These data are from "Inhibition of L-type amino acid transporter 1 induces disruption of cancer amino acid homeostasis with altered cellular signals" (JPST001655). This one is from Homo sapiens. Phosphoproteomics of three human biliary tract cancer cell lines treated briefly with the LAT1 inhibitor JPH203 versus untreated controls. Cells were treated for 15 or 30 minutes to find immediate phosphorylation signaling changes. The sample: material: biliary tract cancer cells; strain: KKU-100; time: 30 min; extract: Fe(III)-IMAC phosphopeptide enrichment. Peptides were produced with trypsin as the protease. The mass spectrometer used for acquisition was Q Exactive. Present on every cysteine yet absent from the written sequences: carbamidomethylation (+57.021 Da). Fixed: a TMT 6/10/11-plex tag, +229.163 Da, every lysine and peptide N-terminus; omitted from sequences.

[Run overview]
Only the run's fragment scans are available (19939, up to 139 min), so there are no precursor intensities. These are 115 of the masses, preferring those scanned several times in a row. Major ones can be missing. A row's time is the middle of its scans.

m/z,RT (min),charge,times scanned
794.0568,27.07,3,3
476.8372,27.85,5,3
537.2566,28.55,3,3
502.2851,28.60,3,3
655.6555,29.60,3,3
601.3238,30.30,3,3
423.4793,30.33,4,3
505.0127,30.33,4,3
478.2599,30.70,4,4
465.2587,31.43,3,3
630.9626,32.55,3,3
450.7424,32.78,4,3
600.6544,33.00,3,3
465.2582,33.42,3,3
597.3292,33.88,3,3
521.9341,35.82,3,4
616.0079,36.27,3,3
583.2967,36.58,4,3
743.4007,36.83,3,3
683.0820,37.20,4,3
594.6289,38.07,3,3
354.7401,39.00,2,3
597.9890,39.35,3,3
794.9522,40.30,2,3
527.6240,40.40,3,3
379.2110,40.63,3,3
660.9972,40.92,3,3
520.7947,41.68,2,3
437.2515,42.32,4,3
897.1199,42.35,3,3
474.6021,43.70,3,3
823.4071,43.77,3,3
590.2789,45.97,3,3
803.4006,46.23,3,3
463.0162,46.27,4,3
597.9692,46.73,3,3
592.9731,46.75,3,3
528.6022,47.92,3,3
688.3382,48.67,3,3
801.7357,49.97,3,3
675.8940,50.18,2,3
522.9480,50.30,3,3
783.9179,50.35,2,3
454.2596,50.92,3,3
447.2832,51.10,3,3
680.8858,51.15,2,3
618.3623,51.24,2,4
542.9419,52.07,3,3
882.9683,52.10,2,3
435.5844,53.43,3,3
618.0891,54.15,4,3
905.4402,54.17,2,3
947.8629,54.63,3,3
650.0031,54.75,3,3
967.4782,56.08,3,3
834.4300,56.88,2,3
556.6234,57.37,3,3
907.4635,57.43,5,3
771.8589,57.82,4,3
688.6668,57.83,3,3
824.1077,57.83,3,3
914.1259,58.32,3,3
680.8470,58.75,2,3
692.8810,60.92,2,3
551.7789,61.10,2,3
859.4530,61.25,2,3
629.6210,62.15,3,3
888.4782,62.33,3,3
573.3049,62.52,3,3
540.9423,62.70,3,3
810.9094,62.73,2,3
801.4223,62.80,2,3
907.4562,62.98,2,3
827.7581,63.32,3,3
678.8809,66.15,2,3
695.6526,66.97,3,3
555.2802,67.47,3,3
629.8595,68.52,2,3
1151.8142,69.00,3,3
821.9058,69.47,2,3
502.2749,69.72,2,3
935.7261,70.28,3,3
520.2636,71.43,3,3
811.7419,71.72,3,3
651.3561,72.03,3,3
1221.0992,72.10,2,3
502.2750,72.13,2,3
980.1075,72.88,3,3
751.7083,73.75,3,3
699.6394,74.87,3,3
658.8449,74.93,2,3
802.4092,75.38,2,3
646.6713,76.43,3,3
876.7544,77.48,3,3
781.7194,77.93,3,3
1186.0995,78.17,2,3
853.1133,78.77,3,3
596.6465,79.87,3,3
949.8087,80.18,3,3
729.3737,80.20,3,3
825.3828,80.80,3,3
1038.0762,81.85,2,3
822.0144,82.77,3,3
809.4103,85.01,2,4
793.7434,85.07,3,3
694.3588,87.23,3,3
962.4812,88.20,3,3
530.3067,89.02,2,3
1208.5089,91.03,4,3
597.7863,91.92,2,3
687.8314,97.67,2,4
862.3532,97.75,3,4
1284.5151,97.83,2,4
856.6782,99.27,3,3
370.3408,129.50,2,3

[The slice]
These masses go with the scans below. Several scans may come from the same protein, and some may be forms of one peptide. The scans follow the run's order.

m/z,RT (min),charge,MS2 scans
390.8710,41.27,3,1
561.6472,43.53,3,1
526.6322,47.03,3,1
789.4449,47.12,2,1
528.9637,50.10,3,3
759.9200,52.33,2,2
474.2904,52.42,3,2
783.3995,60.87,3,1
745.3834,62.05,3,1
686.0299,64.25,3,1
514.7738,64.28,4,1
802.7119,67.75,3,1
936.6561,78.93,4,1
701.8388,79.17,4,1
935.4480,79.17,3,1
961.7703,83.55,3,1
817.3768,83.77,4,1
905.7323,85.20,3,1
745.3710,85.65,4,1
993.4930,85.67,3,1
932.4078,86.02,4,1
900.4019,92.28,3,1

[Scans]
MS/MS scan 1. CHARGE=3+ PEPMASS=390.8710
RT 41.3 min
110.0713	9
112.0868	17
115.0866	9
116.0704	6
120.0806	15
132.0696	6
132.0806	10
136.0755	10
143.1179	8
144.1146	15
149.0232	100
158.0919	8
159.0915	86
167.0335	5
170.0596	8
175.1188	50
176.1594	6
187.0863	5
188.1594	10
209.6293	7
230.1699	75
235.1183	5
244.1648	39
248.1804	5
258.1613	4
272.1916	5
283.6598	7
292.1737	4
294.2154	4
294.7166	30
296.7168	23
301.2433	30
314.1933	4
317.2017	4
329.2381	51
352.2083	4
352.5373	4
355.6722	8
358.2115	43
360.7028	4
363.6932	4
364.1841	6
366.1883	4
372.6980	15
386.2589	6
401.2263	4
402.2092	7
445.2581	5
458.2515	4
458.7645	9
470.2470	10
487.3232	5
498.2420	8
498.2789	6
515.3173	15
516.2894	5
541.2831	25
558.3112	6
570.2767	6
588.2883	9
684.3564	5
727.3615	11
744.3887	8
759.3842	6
Peaks accounted for: 175.1188 y1, 209.6293 y3^2+, 329.2381 b1, 515.3173 b2, 158.0919 y1-NH3, 314.1933 y2-NH3, 401.2263 y3-NH3, 558.3112 y5-H3PO4, 744.3887 y6-H3PO4, 372.6980 y6-H3PO4^2+, 301.2433 a1, 487.3232 a2, 358.2115 precursor-H3PO4^3+, 112.0868 imm(R-NH3), 159.0915 imm(W), 230.1699 whole tag
Proposed sequence: VWAS(+79.97)SRR (prob. 90%)
Protein: Intron Large complex component GCFC2 (GCFC2, P16383)

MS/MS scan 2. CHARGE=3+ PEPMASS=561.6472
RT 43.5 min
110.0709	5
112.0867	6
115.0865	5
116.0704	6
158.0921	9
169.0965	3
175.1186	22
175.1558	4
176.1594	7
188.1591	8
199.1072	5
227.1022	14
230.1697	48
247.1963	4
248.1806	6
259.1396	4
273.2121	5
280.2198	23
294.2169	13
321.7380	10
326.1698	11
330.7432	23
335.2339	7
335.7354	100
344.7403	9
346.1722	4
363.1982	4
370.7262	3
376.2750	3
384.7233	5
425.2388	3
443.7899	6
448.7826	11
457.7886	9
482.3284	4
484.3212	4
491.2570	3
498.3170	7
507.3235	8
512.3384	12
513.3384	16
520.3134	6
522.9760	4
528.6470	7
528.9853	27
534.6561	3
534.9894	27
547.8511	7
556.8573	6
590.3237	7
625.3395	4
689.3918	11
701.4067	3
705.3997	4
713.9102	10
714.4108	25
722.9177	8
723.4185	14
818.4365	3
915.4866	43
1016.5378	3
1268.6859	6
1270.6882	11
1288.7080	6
Peaks accounted for: 175.1186 y1, 363.1982 y3, 491.2570 y4, 590.3237 y5, 689.3918 y6, 818.4365 y7, 915.4866 y8, 294.2169 b1^2+, 384.7233 b2^2+, 158.0921 y1-NH3, 259.1396 y2-NH3, 346.1722 y3-NH3, 335.7354 b2-H3PO4^2+, 448.7826 b4-H3PO4^2+, 498.3170 b5-H3PO4^2+, 547.8511 b6-H3PO4^2+, 528.9853 precursor-H3PO4^3+, 326.1698 int PEV, 425.2388 int PEVV, 112.0867 imm(R-NH3), 230.1697 whole tag
Proposed sequence: KT(+79.97)PEVVQSTR (prob. 90%) / KT(+79.97)M(+15.99)TYQK (prob. 5%)
More than one peptide fits the precursor and some of the fragments.

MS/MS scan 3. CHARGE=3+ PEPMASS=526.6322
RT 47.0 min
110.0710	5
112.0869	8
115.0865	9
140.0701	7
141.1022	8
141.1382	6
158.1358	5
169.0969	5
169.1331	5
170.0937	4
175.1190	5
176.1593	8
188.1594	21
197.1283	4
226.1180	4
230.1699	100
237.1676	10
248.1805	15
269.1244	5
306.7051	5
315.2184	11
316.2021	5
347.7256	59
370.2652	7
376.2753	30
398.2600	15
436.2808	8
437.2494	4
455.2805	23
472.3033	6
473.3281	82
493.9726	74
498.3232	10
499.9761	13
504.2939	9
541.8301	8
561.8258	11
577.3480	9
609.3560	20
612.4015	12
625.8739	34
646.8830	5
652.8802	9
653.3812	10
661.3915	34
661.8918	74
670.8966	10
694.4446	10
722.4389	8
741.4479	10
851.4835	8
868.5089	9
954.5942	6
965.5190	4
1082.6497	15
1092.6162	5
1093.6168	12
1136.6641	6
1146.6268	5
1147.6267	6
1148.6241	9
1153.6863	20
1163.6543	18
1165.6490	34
Peaks accounted for: 376.2753 y1, 473.3281 y2, 237.1676 y2^2+, 315.2184 y3^2+, 436.2808 y5^2+, 398.2600 b2, 455.2805 b3, 612.4015 y3-NH3, 306.7051 y3-NH3^2+, 741.4479 y4-NH3, 954.5942 y6-H3PO4, 1082.6497 y8-H3PO4, 541.8301 y8-H3PO4^2+, 1153.6863 y9-H3PO4, 577.3480 y9-H3PO4^2+, 609.3560 b5-H3PO4, 722.4389 b6-H3PO4, 851.4835 b7-H3PO4, 504.2939 b8-H3PO4^2+, 370.2652 a2, 493.9726 precursor-H3PO4^3+, 112.0869 imm(R-NH3), 230.1699 whole tag
Proposed sequence: PAGAT(+79.97)LERPK (prob. 99%)
Protein: Receptor tyrosine-protein kinase erbB-2 (ERBB2, P04626)

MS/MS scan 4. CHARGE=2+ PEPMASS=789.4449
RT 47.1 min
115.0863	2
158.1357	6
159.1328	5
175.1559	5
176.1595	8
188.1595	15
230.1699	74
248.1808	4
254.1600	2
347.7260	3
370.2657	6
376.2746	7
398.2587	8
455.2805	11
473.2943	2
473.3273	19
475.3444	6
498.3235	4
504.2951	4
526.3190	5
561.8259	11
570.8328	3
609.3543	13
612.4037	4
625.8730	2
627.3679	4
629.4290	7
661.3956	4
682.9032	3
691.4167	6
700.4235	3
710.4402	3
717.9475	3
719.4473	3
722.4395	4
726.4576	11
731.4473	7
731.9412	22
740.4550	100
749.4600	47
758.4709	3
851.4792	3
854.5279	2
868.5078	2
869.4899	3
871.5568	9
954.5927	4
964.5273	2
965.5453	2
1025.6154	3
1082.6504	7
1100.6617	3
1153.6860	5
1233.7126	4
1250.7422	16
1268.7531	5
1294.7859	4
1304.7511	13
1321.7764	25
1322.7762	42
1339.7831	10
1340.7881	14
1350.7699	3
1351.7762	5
Same neutral mass as scan 3, at another charge and at about the same time. The peaks in common include scan 3's b2, b3, y1 and y2.
Peaks accounted for: 376.2746 y1, 473.3273 y2, 629.4290 y3, 758.4709 y4, 871.5568 y5, 398.2587 b2, 455.2805 b3, 526.3190 b4, 612.4037 y3-NH3, 854.5279 y5-NH3, 954.5927 y6-H3PO4, 1082.6504 y8-H3PO4, 1153.6860 y9-H3PO4, 609.3543 b5-H3PO4, 722.4395 b6-H3PO4, 851.4792 b7-H3PO4, 504.2951 b8-H3PO4^2+, 370.2657 a2, 498.3235 a4, 740.4550 precursor-H3PO4^2+, 230.1699 whole tag
Proposed sequence: PAGAT(+79.97)LERPK (prob. 99%)
Protein: Receptor tyrosine-protein kinase erbB-2 (ERBB2, P04626)

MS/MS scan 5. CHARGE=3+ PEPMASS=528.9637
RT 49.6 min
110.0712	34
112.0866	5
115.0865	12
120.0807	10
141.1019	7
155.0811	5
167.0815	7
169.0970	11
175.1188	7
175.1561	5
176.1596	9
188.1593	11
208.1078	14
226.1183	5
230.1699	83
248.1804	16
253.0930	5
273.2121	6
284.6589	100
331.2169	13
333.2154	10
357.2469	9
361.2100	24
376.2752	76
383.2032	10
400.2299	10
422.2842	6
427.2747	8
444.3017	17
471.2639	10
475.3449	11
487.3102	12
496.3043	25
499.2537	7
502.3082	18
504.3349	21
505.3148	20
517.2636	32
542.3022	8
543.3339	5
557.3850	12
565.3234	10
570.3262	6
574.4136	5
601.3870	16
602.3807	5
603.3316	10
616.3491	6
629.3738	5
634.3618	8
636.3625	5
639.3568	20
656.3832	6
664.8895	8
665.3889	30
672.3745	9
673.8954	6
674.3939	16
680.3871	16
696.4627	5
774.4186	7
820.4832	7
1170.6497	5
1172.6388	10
Peaks accounted for: 376.2752 y1, 505.3148 y2, 634.3618 y3, 331.2169 b1, 444.3017 b2, 557.3850 b3, 357.2469 b4^2+, 487.3102 y2-H2O, 616.3491 y3-H2O, 774.4186 y5-H3PO4, 696.4627 b4-NH3, 427.2747 b6-H3PO4^2+, 496.3043 precursor-H3PO4^3+, 112.0866 imm(R-NH3), 230.1699 whole tag
Proposed sequence: TILRGT(+79.97)EEK (prob. 99%)
Protein: Eukaryotic elongation factor 2 kinase (EEF2K, O00418)

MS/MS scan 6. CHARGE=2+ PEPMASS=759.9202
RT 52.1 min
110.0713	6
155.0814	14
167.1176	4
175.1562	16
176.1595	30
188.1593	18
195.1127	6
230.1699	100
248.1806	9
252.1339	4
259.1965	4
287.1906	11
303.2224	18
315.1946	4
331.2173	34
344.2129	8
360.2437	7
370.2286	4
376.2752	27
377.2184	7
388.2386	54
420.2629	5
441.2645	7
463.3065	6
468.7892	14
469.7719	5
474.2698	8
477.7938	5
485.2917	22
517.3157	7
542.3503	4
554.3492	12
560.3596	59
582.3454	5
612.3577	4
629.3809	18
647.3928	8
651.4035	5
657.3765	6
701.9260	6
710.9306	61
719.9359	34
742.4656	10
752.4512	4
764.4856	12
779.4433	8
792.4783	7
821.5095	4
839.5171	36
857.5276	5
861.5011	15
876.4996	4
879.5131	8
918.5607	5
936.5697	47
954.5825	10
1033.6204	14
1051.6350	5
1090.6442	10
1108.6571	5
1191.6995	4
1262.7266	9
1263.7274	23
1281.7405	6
Peaks accounted for: 376.2752 y1, 463.3065 y2, 560.3596 y3, 331.2173 b1, 388.2386 b2, 485.2917 b3, 582.3454 b4, 792.4783 b6, 542.3503 y3-H2O, 629.3809 y4-H3PO4, 742.4656 y5-H3PO4, 839.5171 y6-H3PO4, 420.2629 y6-H3PO4^2+, 936.5697 y7-H3PO4, 468.7892 y7-H3PO4^2+, 1033.6204 y8-H3PO4, 517.3157 y8-H3PO4^2+, 1090.6442 y9-H3PO4, 370.2286 b2-H2O, 861.5011 b7-H3PO4, 303.2224 a1, 360.2437 a2, 554.3492 a4, 764.4856 a6, 710.9306 precursor-H3PO4^2+, 155.0814 int GP, 167.1176 int PP-CO, 195.1127 int PP, 252.1339 int GPP, 230.1699 whole tag
Proposed sequence: TGPPPIS(+79.97)PSK (prob. 99%)
Protein: Transcription cofactor vestigial-like protein 4 (VGLL4, Q14135)

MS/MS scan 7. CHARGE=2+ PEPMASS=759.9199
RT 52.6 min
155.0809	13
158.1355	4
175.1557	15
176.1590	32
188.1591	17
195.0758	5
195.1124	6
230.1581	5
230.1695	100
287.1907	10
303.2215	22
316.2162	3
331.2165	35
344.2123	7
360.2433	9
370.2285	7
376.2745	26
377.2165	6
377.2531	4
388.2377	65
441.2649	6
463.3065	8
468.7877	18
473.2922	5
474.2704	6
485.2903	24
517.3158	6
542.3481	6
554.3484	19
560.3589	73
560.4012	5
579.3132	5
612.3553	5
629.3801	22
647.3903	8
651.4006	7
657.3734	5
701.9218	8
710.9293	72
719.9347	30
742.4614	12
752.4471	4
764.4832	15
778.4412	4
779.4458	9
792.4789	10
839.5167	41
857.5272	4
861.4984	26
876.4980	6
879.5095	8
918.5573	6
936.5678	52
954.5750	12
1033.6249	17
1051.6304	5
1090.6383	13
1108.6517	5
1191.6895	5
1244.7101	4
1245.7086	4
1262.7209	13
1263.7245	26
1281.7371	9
The same precursor as scan 6. The peaks in common include that scan's b1, b2, b3, b6, y1, y2 and y3.
Peaks accounted for: 376.2745 y1, 463.3065 y2, 560.3589 y3, 331.2165 b1, 388.2377 b2, 485.2903 b3, 792.4789 b6, 542.3481 y3-H2O, 629.3801 y4-H3PO4, 742.4614 y5-H3PO4, 839.5167 y6-H3PO4, 936.5678 y7-H3PO4, 468.7877 y7-H3PO4^2+, 1033.6249 y8-H3PO4, 517.3158 y8-H3PO4^2+, 1090.6383 y9-H3PO4, 370.2285 b2-H2O, 861.4984 b7-H3PO4, 303.2215 a1, 360.2433 a2, 764.4832 a6, 710.9293 precursor-H3PO4^2+, 155.0809 int GP, 195.1124 int PP, 230.1695 whole tag
Proposed sequence: TGPPPIS(+79.97)PSK (prob. 99%)
Protein: Transcription cofactor vestigial-like protein 4 (VGLL4, Q14135)

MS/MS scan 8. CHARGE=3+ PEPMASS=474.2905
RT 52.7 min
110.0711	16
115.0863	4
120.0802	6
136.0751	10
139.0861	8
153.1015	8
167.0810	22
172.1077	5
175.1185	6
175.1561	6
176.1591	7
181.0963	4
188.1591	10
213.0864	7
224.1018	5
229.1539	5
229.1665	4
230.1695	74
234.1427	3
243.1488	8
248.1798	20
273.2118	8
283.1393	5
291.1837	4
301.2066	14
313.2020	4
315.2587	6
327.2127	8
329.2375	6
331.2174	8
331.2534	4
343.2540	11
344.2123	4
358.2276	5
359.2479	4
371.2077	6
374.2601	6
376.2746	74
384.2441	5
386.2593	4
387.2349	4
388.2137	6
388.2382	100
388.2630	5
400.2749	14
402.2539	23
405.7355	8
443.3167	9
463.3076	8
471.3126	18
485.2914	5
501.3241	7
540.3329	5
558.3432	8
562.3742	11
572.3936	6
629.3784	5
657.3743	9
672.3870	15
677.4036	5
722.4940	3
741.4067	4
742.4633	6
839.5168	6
Against scan 7, this peptide measures about 97.98 Da lighter. Recurring here: scan 7's b1, b2, b3, y1 and y2.
Peaks accounted for: 376.2746 y1, 463.3076 y2, 629.3784 y4, 742.4633 y5, 839.5168 y6, 331.2174 b1, 388.2382 b2, 485.2914 b3, 359.2479 y1-NH3, 230.1695 whole tag
Proposed sequence: TGPPPIS(-18.01)PSK (prob. 85%) / something else (prob. 15%)
Protein: Transcription cofactor vestigial-like protein 4 (VGLL4, Q14135)

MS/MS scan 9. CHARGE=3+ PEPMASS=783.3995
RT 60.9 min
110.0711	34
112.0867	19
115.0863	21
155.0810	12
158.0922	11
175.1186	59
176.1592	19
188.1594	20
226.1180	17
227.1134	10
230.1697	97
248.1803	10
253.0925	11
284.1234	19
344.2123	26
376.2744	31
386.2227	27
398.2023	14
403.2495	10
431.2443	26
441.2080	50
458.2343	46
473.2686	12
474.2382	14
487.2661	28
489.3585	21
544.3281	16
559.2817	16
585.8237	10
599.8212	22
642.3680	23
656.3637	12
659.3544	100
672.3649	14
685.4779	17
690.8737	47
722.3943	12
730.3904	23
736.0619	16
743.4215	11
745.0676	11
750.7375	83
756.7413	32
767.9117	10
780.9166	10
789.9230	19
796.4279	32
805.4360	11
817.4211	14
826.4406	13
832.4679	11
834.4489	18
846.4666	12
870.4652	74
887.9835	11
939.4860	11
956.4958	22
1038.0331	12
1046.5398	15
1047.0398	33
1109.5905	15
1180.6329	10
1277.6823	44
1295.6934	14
Peaks accounted for: 175.1186 y1, 458.2343 y4, 559.2817 y5, 672.3649 y6, 870.4652 y8, 344.2123 b1, 431.2443 b2, 544.3281 b3, 659.3544 b4, 730.3904 b5, 817.4211 b6, 487.2661 b7^2+, 599.8212 b10^2+, 656.3637 b11^2+, 158.0922 y1-NH3, 441.2080 y4-NH3, 939.4860 y9-H3PO4, 1109.5905 y11-H3PO4, 1277.6823 y13-H3PO4, 796.4279 y16-H3PO4^2+, 956.4958 b7-NH3, 1180.6329 b10-H2O, 690.8737 b12-H3PO4^2+, 789.9230 b14-H3PO4^2+, 846.4666 b15-H3PO4^2+, 403.2495 a2, 750.7375 precursor-H3PO4^3+, 155.0810 int PG, 226.1180 int PAG, 284.1234 int PGE, 112.0867 imm(R-NH3), 230.1697 whole tag
Proposed sequence: NSLDASRPAGLS(+79.97)PTLTPGER (prob. 99%)
Protein: Transcription cofactor vestigial-like protein 4 (VGLL4, Q14135)

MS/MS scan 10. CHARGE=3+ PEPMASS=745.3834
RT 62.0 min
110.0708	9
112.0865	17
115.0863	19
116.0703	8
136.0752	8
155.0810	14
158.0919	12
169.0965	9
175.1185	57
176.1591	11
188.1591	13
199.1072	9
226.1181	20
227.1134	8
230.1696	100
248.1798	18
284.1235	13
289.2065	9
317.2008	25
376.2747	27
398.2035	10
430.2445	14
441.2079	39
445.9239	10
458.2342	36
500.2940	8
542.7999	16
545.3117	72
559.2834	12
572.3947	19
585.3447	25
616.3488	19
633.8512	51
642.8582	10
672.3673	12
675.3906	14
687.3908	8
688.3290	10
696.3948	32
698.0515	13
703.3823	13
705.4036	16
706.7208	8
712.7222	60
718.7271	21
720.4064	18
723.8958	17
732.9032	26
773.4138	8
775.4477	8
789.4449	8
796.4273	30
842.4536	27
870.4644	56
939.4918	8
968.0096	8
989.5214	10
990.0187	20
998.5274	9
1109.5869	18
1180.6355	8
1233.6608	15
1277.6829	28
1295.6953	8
Against scan 9, this peptide measures about 114.05 Da lighter. The peaks in common include that scan's y1, y4, y5, y6 and y8. Shifted by that mass, divided by the ion's charge: scan 9's b2 to 317.2008 (b1 here), b4 to 545.3117 (b3 here), b5 to 616.3488 (b4 here), b6 to 703.3823 (b5 here), b7^2+ to 430.2445 (b6^2+ here).
Peaks accounted for: 175.1185 y1, 458.2342 y4, 559.2834 y5, 672.3673 y6, 773.4138 y7, 870.4644 y8, 688.3290 y13^2+, 317.2008 b1, 545.3117 b3, 616.3488 b4, 703.3823 b5, 430.2445 b6^2+, 542.7999 b9^2+, 158.0919 y1-NH3, 441.2079 y4-NH3, 1109.5869 y11-H3PO4, 1277.6829 y13-H3PO4, 796.4273 y16-H3PO4^2+, 842.4536 b6-NH3, 633.8512 b11-H3PO4^2+, 732.9032 b13-H3PO4^2+, 789.4449 b14-H3PO4^2+, 289.2065 a1, 675.3906 a5, 712.7222 precursor-H3PO4^3+, 155.0810 int PG, 169.0965 int PA, 199.1072 int PT, 226.1181 int PAG, 284.1235 int PGE, 112.0865 imm(R-NH3), 230.1696 whole tag
Proposed sequence: SLDASRPAGLS(+79.97)PTLTPGER (prob. 99%)
Protein: Transcription cofactor vestigial-like protein 4 (VGLL4, Q14135)

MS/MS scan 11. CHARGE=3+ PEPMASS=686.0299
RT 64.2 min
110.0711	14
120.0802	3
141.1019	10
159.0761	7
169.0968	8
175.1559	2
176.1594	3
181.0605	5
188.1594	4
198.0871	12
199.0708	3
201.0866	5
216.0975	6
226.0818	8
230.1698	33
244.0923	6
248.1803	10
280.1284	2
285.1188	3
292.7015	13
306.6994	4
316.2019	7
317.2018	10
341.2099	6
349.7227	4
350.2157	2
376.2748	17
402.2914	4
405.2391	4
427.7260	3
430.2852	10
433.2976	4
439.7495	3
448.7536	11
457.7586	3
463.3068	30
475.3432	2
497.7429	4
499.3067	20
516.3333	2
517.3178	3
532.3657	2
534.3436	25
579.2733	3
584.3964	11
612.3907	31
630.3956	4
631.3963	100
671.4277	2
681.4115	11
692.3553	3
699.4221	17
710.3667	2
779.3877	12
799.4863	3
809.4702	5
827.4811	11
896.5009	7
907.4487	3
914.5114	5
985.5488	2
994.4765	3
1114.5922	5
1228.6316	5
Peaks accounted for: 376.2748 y1, 463.3068 y2, 534.3436 y3, 631.3963 y4, 316.2019 y4^2+, 317.2018 b1, 430.2852 b2, 710.3667 b4, 516.3333 y3-H2O, 517.3178 y3-NH3, 499.3067 b3-H3PO4, 579.2733 b3-H2O, 612.3907 b4-H3PO4, 692.3553 b4-H2O, 699.4221 b5-H3PO4, 779.3877 b5-H2O, 827.4811 b6-H3PO4, 907.4487 b6-H2O, 914.5114 b7-H3PO4, 994.4765 b7-H2O, 985.5488 b8-H3PO4, 1114.5922 b9-H3PO4, 1228.6316 b10-H3PO4, 402.2914 a2, 141.1019 int PA-CO, 159.0761 int SA, 169.0968 int PA, 198.0871 int SQ-H2O, 201.0866 int AE, 216.0975 int SQ, 226.0818 int EN-H2O, 244.0923 int EN, 230.1698 whole tag
Proposed sequence: SIS(+79.97)LSQSAENVPASK (prob. 98%)
Protein: Guanine nucleotide exchange factor subunit RIC1 (RIC1, Q4ADV7)

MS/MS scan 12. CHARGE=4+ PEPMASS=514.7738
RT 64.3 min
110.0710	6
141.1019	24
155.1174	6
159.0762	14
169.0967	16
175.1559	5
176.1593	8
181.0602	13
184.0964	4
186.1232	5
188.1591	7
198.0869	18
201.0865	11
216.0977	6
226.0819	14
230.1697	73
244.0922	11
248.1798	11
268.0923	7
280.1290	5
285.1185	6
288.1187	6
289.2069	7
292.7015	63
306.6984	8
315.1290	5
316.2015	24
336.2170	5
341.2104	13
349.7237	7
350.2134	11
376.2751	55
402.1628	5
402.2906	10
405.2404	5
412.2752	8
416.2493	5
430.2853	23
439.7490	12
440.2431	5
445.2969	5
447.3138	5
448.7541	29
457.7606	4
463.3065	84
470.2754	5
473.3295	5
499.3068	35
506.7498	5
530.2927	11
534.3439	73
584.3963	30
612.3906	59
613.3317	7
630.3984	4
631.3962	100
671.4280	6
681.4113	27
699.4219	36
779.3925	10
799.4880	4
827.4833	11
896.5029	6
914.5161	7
Same neutral mass as scan 11, in a different charge state and at about the same time. Shared peaks include scan 11's b2, y1, y2, y3, y4 and y4^2+.
Peaks accounted for: 376.2751 y1, 463.3065 y2, 534.3439 y3, 631.3962 y4, 316.2015 y4^2+, 430.2853 b2, 445.2969 y2-H2O, 412.2752 b2-H2O, 499.3068 b3-H3PO4, 612.3906 b4-H3PO4, 699.4219 b5-H3PO4, 779.3925 b5-H2O, 827.4833 b6-H3PO4, 914.5161 b7-H3PO4, 289.2069 a1, 402.2906 a2, 141.1019 int PA-CO, 159.0762 int SA, 169.0967 int PA, 198.0869 int SQ-H2O, 201.0865 int AE, 216.0977 int SQ, 226.0819 int EN-H2O, 244.0922 int EN, 288.1187 int SAE, 315.1290 int AEN, 402.1628 int SAEN, 230.1697 whole tag
Proposed sequence: SIS(+79.97)LSQSAENVPASK (prob. 90%)
Protein: Guanine nucleotide exchange factor subunit RIC1 (RIC1, Q4ADV7)

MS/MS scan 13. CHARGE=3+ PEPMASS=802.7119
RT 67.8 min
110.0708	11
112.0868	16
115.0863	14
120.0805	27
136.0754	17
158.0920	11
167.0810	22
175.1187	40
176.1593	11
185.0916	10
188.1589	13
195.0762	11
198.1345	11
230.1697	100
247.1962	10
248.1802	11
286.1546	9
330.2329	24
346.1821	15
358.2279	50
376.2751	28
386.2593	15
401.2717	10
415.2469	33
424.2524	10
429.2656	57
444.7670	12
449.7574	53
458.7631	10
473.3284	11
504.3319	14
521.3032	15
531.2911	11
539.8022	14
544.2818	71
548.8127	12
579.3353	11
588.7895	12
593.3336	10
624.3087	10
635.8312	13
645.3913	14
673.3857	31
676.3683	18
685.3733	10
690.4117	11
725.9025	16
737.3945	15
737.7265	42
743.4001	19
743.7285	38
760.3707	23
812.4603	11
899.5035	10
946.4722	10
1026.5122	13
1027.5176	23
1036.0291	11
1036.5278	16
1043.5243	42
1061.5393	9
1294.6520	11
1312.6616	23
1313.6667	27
Peaks accounted for: 175.1187 y1, 346.1821 y3, 544.2818 y5, 358.2279 b1, 429.2656 b2, 673.3857 b4, 415.2469 b5^2+, 158.0920 y1-NH3, 760.3707 y7-H3PO4, 946.4722 y9-H3PO4, 1043.5243 y10-H3PO4, 1312.6616 y13-H3PO4, 812.4603 b5-NH3, 449.7574 b6-H3PO4^2+, 548.8127 b8-H3PO4^2+, 588.7895 b8-H2O^2+, 624.3087 b9-H2O^2+, 676.3683 b11-H3PO4^2+, 725.9025 b12-H3PO4^2+, 330.2329 a1, 401.2717 a2, 645.3913 a4, 167.0810 int PS-H2O, 185.0916 int PS, 112.0868 imm(R-NH3), 120.0805 imm(F), 230.1697 whole tag, 1313.6667 y13-H3PO4 isotope
Proposed sequence: QAPFRS(+79.97)PTAPSVFS(+79.97)PTGNR (prob. 95%)
Protein: Negative elongation factor A (NELFA, Q9H3P2)

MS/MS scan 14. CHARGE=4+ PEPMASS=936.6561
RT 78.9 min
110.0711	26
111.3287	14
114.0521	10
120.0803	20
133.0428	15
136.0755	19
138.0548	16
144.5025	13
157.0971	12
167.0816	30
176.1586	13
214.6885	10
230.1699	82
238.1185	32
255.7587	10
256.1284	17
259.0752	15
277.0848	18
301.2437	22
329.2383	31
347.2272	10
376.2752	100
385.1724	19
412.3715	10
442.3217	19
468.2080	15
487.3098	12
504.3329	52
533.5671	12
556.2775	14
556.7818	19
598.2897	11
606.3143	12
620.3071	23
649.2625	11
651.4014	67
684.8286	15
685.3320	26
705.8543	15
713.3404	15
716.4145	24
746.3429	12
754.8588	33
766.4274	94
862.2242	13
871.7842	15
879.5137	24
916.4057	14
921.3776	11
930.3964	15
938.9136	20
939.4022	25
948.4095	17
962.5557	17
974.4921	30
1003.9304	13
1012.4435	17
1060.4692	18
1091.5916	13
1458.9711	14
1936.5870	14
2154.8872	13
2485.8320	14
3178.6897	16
Peaks accounted for: 376.2752 y1, 504.3329 y2, 651.4014 y3, 766.4274 y4, 879.5137 y5, 705.8543 y10^2+, 329.2383 b1, 442.3217 b2, 974.4921 b7, 556.2775 b8^2+, 620.3071 b9^2+, 684.8286 b10^2+, 713.3404 b11^2+, 487.3098 y2-NH3, 1091.5916 y7-CH4SO, 754.8588 b12-H3PO4^2+, 301.2437 a1, 238.1185 int PSA-H2O, 256.1284 int PSA, 259.0752 int EM(+15.99)-H2O, 277.0848 int EM(+15.99), 385.1724 int PSAE, 110.0711 imm(H), 120.0803 imm(F), 133.0428 imm(C(cam)), 230.1699 whole tag, 556.7818 b8^2+ isotope, 685.3320 b10^2+ isotope
Proposed sequence: VLSGNCNHQEGT(+79.97)SS(+79.97)DDELPSAEM(+15.99)IDFQK with an M+1 precursor (prob. 45%) / VLSGNCNHQEGT(+79.97)S(+79.97)SDDELPSAEM(+15.99)IDFQK with an M+1 precursor (prob. 40%) / VLSGNCNHQEGTS(+79.97)S(+79.97)DDELPSAEM(+15.99)IDFQK with an M+1 precursor (prob. 10%)
Localization is not certain.
Protein: Intron Large complex component GCFC2 (GCFC2, P16383)

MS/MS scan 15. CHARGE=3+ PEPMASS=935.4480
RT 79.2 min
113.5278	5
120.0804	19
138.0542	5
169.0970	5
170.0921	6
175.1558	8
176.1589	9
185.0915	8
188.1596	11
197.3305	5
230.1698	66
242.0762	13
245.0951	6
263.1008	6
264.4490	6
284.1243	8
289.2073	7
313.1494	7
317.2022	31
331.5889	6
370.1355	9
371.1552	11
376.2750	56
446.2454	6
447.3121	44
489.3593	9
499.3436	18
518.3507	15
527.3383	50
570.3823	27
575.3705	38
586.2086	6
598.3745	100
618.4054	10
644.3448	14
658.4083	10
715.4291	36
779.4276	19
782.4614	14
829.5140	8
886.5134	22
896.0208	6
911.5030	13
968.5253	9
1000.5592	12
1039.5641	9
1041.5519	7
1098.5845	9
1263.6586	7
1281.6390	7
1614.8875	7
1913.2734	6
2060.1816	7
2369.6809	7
Peaks accounted for: 376.2750 y1, 447.3121 y2, 518.3507 y3, 575.3705 y4, 779.4276 y6, 317.2022 b1, 527.3383 b3, 598.3745 b4, 782.4614 b6, 911.5030 b7, 968.5253 b8, 1039.5641 b9, 658.4083 y5-CH4SO, 715.4291 y6-CH4SO, 1000.5592 y9-CH4SO, 289.2073 a1, 499.3436 a3, 570.3823 a4, 169.0970 int AP, 185.0915 int PS, 263.1008 int FD, 371.1552 int PSEG, 120.0804 imm(F), 230.1698 whole tag
Proposed sequence: SPLAPSEGAGS(+79.97)DVFDGDLGM(+15.99)GAAK with an M+1 precursor (prob. 99%)
Protein: Receptor tyrosine-protein kinase erbB-2 (ERBB2, P04626)

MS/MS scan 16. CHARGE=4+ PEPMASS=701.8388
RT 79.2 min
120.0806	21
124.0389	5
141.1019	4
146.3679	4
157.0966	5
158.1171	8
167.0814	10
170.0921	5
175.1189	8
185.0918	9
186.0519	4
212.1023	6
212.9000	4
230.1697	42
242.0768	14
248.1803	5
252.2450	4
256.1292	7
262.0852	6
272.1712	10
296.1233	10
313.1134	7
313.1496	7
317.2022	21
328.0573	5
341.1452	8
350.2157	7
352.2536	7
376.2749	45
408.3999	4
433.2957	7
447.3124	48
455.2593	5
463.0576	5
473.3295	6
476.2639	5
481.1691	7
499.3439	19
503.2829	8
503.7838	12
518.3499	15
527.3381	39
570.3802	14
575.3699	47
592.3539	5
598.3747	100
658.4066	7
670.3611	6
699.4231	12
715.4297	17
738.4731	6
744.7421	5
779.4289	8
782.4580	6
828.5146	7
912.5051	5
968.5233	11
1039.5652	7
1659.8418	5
Peaks accounted for: 376.2749 y1, 447.3124 y2, 518.3499 y3, 575.3699 y4, 779.4289 y6, 317.2022 b1, 527.3381 b3, 598.3747 b4, 782.4580 b6, 968.5233 b8, 1039.5652 b9, 658.4066 y5-CH4SO, 715.4297 y6-CH4SO, 828.5146 y7-CH4SO, 499.3439 a3, 570.3802 a4, 157.0966 int PS-CO, 167.0814 int PS-H2O, 185.0918 int PS, 256.1292 int APS, 262.0852 int GM(+15.99)G, 120.0806 imm(F), 230.1697 whole tag
Proposed sequence: SPLAPSEGAGS(+79.97)DVFDGDLGM(+15.99)GAAK with an M+1 precursor (prob. 90%)
Protein: Receptor tyrosine-protein kinase erbB-2 (ERBB2, P04626)

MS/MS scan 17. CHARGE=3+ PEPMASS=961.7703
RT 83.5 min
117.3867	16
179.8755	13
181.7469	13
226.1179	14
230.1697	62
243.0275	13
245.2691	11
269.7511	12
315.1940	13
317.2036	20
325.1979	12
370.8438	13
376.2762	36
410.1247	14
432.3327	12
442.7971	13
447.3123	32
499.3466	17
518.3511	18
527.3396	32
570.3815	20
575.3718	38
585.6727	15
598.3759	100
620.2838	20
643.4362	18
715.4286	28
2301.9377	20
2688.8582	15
Peaks accounted for: 376.2762 y1, 447.3123 y2, 518.3511 y3, 575.3718 y4, 317.2036 b1, 527.3396 b3, 598.3759 b4, 715.4286 y6-CH4SO, 499.3466 a3, 570.3815 a4, 230.1697 whole tag
Proposed sequence: SPLAPS(+79.97)EGAGS(+79.97)DVFDGDLGM(+15.99)GAAK (prob. 90%)
Protein: Receptor tyrosine-protein kinase erbB-2 (ERBB2, P04626)

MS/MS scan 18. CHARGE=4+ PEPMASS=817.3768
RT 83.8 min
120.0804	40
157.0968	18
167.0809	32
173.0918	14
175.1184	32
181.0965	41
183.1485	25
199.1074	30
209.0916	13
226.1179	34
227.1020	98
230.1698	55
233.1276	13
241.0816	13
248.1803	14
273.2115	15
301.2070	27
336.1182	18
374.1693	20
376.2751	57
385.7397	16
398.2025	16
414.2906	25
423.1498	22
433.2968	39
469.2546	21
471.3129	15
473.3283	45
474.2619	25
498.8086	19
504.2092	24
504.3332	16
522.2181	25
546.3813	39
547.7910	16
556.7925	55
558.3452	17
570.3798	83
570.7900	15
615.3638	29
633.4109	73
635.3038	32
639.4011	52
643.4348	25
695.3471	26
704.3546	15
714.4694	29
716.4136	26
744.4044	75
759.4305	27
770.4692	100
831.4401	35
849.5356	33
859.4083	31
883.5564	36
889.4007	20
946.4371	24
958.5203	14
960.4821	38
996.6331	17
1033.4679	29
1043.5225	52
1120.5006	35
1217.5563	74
Peaks accounted for: 175.1184 y1, 469.2546 y3, 859.4083 y7, 946.4371 y8, 1033.4679 y9, 1120.5006 y10, 1217.5563 y11, 301.2070 b1, 414.2906 b2, 471.3129 b3, 558.3452 b4, 615.3638 b5, 744.4044 b6, 831.4401 b7, 960.4821 b8, 1043.5225 b9-H3PO4, 273.2115 a1, 716.4136 a6, 398.2025 int PTAQ, 120.0804 imm(F), 230.1698 whole tag
Proposed sequence: AIGSGESET(+79.97)PPSTPTAQEPSSSGGFEFFR (prob. 85%) / AIGSGESETPPST(+79.97)PTAQEPSSSGGFEFFR (prob. 5%)
Localization is not certain.
Protein: Guanine nucleotide exchange factor subunit RIC1 (RIC1, Q4ADV7)

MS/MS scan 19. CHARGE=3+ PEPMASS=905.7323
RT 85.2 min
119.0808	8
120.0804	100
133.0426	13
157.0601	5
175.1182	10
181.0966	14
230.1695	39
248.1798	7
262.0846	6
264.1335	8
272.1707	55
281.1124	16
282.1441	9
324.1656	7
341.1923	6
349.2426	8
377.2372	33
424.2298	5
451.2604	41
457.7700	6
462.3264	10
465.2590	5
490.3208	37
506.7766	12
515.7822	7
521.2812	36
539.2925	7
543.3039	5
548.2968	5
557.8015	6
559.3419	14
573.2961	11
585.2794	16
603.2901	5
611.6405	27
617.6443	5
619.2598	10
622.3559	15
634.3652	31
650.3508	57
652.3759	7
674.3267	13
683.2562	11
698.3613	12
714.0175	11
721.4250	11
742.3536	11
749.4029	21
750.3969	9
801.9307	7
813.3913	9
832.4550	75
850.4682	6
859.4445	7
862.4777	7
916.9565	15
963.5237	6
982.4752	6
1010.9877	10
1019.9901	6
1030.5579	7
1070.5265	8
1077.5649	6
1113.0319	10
Peaks accounted for: 175.1182 y1, 272.1707 y2, 683.2562 y5, 377.2372 b1, 490.3208 b2, 650.3508 b3, 341.1923 y3-H3PO4, 585.2794 y5-H3PO4, 619.2598 y5-CH4SO, 698.3613 y6-H3PO4, 813.3913 y7-H3PO4, 832.4550 b5-H3PO4, 1030.5579 b7-H3PO4, 349.2426 a1, 462.3264 a2, 622.3559 a3, 262.0846 int TC, 120.0804 imm(F), 133.0426 imm(C(cam)), 230.1695 whole tag
Proposed sequence: FICVT(+79.97)PTTCSNTIDLPM(+15.99)S(+79.97)PR (prob. 75%) / FICVTPT(+79.97)TCSNTIDLPM(+15.99)S(+79.97)PR (prob. 10%) / FICVTPTTCSNT(+79.97)IDLPM(+15.99)S(+79.97)PR (prob. 5%)
Localization is not certain.
Protein: Signal transducer and activator of transcription 3 (STAT3, P40763)

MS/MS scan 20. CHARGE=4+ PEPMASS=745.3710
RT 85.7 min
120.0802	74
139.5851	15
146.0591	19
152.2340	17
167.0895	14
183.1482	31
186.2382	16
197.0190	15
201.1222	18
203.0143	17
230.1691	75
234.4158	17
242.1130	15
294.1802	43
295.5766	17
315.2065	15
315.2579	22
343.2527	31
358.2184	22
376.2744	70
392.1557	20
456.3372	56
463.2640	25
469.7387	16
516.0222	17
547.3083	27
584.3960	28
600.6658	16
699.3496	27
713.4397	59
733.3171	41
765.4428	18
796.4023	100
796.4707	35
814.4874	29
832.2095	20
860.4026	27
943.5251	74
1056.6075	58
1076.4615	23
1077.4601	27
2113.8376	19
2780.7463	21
Peaks accounted for: 860.4026 y7, 343.2527 b1, 456.3372 b2, 584.3960 b3, 713.4397 b4, 814.4874 b5, 943.5251 b6, 1056.6075 b7, 699.3496 y6-CH4SO, 796.4023 y7-CH4SO, 796.4707 b5-H2O, 315.2579 a1, 242.1130 int PSG, 392.1557 int PLT(+79.97), 230.1691 whole tag
Proposed sequence: LLQETELVEPLT(+79.97)PSGAMPNQAQM(+15.99)R (prob. 60%) / LLQETELVEPLTPS(+79.97)GAMPNQAQM(+15.99)R (prob. 30%)
Localization is not certain.
Protein: Receptor tyrosine-protein kinase erbB-2 (ERBB2, P04626)

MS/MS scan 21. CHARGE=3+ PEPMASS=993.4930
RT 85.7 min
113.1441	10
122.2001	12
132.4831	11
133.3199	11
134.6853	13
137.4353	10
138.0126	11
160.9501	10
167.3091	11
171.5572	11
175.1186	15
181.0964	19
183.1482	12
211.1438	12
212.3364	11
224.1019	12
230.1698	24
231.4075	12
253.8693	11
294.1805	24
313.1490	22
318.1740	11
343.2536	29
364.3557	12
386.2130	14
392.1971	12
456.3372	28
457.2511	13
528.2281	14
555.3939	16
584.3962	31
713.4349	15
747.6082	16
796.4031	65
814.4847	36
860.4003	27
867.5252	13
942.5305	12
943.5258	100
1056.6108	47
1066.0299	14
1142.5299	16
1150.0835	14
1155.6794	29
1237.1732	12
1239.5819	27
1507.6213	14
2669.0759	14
Peaks accounted for: 175.1186 y1, 860.4003 y7, 343.2536 b1, 456.3372 b2, 584.3962 b3, 713.4349 b4, 814.4847 b5, 943.5258 b6, 1056.6108 b7, 1155.6794 b8, 386.2130 y3-CH4SO, 457.2511 y4-CH4SO, 796.4031 y7-CH4SO, 1142.5299 y11-CH4SO, 1239.5819 y12-CH4SO, 313.1490 int PSGA, 230.1698 whole tag
Proposed sequence: LLQETELVEPLT(+79.97)PSGAMPNQAQM(+15.99)R (prob. 55%) / LLQETELVEPLTPS(+79.97)GAMPNQAQM(+15.99)R (prob. 30%)
Localization is not certain.
Protein: Receptor tyrosine-protein kinase erbB-2 (ERBB2, P04626)

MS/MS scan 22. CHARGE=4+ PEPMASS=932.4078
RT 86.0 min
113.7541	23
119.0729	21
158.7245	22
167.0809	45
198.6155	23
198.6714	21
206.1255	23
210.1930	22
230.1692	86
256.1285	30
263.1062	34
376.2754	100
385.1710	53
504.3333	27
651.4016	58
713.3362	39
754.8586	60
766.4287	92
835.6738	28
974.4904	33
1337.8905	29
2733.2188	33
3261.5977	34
Peaks accounted for: 376.2754 y1, 504.3333 y2, 651.4016 y3, 766.4287 y4, 974.4904 b7, 713.3362 b11^2+, 754.8586 b12-H3PO4^2+, 230.1692 whole tag
Proposed sequence: VLSGNCNHQEGT(+79.97)SSDDELPS(+79.97)AEMIDFQK (prob. 25%) / VLSGNCNHQEGT(+79.97)SS(+79.97)DDELPSAEMIDFQK (prob. 20%) / VLSGNCNHQEGT(+79.97)S(+79.97)SDDELPSAEMIDFQK (prob. 20%) / VLSGNCNHQEGTSS(+79.97)DDELPS(+79.97)AEMIDFQK (prob. 10%) / something else (prob. 25%)
Localization is not certain.
Protein: Intron Large complex component GCFC2 (GCFC2, P16383), if the peptide is right

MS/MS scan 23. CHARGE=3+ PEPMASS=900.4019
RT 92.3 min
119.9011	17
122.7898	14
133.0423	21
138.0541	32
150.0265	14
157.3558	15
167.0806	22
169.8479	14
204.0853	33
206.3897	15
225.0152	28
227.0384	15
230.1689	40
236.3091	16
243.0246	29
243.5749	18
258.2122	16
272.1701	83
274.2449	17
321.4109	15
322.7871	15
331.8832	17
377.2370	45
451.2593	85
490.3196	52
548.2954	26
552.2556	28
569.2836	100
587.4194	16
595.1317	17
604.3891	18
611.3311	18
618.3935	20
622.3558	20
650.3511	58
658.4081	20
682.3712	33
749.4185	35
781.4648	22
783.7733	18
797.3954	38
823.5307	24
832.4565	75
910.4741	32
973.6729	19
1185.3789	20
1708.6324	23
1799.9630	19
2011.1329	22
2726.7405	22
Peaks accounted for: 272.1701 y2, 377.2370 b1, 490.3196 b2, 650.3511 b3, 749.4185 b4, 569.2836 y5-H3PO4, 682.3712 y6-H3PO4, 797.3954 y7-H3PO4, 910.4741 y8-H3PO4, 832.4565 b5-H3PO4, 622.3558 a3, 133.0423 imm(C(cam)), 230.1689 whole tag
Proposed sequence: FICVT(+79.97)PTTCSNTIDLPMS(+79.97)PR (prob. 80%) / FICVTPTTCS(+79.97)NTIDLPMS(+79.97)PR (prob. 5%) / FICVTPTTCSNT(+79.97)IDLPMS(+79.97)PR (prob. 5%)
Localization is not certain.
Protein: Signal transducer and activator of transcription 3 (STAT3, P40763)

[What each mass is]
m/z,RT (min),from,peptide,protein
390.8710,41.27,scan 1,VWAS(+79.97)SRR,GCFC2
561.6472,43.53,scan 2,KT(+79.97)PEVVQSTR,-
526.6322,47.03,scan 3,PAGAT(+79.97)LERPK,ERBB2
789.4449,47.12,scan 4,PAGAT(+79.97)LERPK,ERBB2
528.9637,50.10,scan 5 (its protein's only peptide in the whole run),TILRGT(+79.97)EEK,EEF2K (rests on one peptide)
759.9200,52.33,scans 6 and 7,TGPPPIS(+79.97)PSK,VGLL4
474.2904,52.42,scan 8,TGPPPIS(-18.01)PSK,VGLL4
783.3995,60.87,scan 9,NSLDASRPAGLS(+79.97)PTLTPGER,VGLL4
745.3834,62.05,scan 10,SLDASRPAGLS(+79.97)PTLTPGER,VGLL4
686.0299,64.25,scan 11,SIS(+79.97)LSQSAENVPASK,RIC1
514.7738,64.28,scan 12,SIS(+79.97)LSQSAENVPASK,RIC1
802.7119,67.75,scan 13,QAPFRS(+79.97)PTAPSVFS(+79.97)PTGNR,NELFA
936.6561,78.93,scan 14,VLSGNCNHQEGT(+79.97)SS(+79.97)DDELPSAEM(+15.99)IDFQK with an M+1 precursor (site uncertain),GCFC2
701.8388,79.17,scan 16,SPLAPSEGAGS(+79.97)DVFDGDLGM(+15.99)GAAK with an M+1 precursor,ERBB2
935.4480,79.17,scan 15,SPLAPSEGAGS(+79.97)DVFDGDLGM(+15.99)GAAK with an M+1 precursor,ERBB2
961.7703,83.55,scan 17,SPLAPS(+79.97)EGAGS(+79.97)DVFDGDLGM(+15.99)GAAK,ERBB2
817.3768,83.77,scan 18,AIGSGESET(+79.97)PPSTPTAQEPSSSGGFEFFR (site uncertain),RIC1
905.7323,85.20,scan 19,FICVT(+79.97)PTTCSNTIDLPM(+15.99)S(+79.97)PR (site uncertain),STAT3
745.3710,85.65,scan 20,LLQETELVEPLT(+79.97)PSGAMPNQAQM(+15.99)R (site uncertain),ERBB2
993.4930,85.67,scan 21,LLQETELVEPLT(+79.97)PSGAMPNQAQM(+15.99)R (site uncertain),ERBB2
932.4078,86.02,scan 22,VLSGNCNHQEGT(+79.97)SSDDELPS(+79.97)AEMIDFQK (only a guess),"GCFC2, if the peptide is right"
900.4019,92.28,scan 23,FICVT(+79.97)PTTCSNTIDLPMS(+79.97)PR (site uncertain),STAT3

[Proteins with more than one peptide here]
- Scans 1 and 14: 2 peptides of Intron Large complex component GCFC2 (GCFC2, P16383). These scans cover residues 70-76 and 417-444 of its 781 residues. Scan 22 may belong here too.
- Scans 3, 4, 15, 16, 17, 20 and 21: 3 peptides of Receptor tyrosine-protein kinase erbB-2 (ERBB2, P04626). These scans cover residues 690-713, 1073-1096 and 1162-1171 of its 1255 residues.
- Scans 6, 7, 8, 9 and 10: 3 peptides of Transcription cofactor vestigial-like protein 4 (VGLL4, Q14135). These scans cover residues 46-55 and 138-157 of its 290 residues.
- Scans 11, 12 and 18: 2 peptides of Guanine nucleotide exchange factor subunit RIC1 (RIC1, Q4ADV7). These scans cover residues 984-1012 and 1015-1029 of its 1423 residues.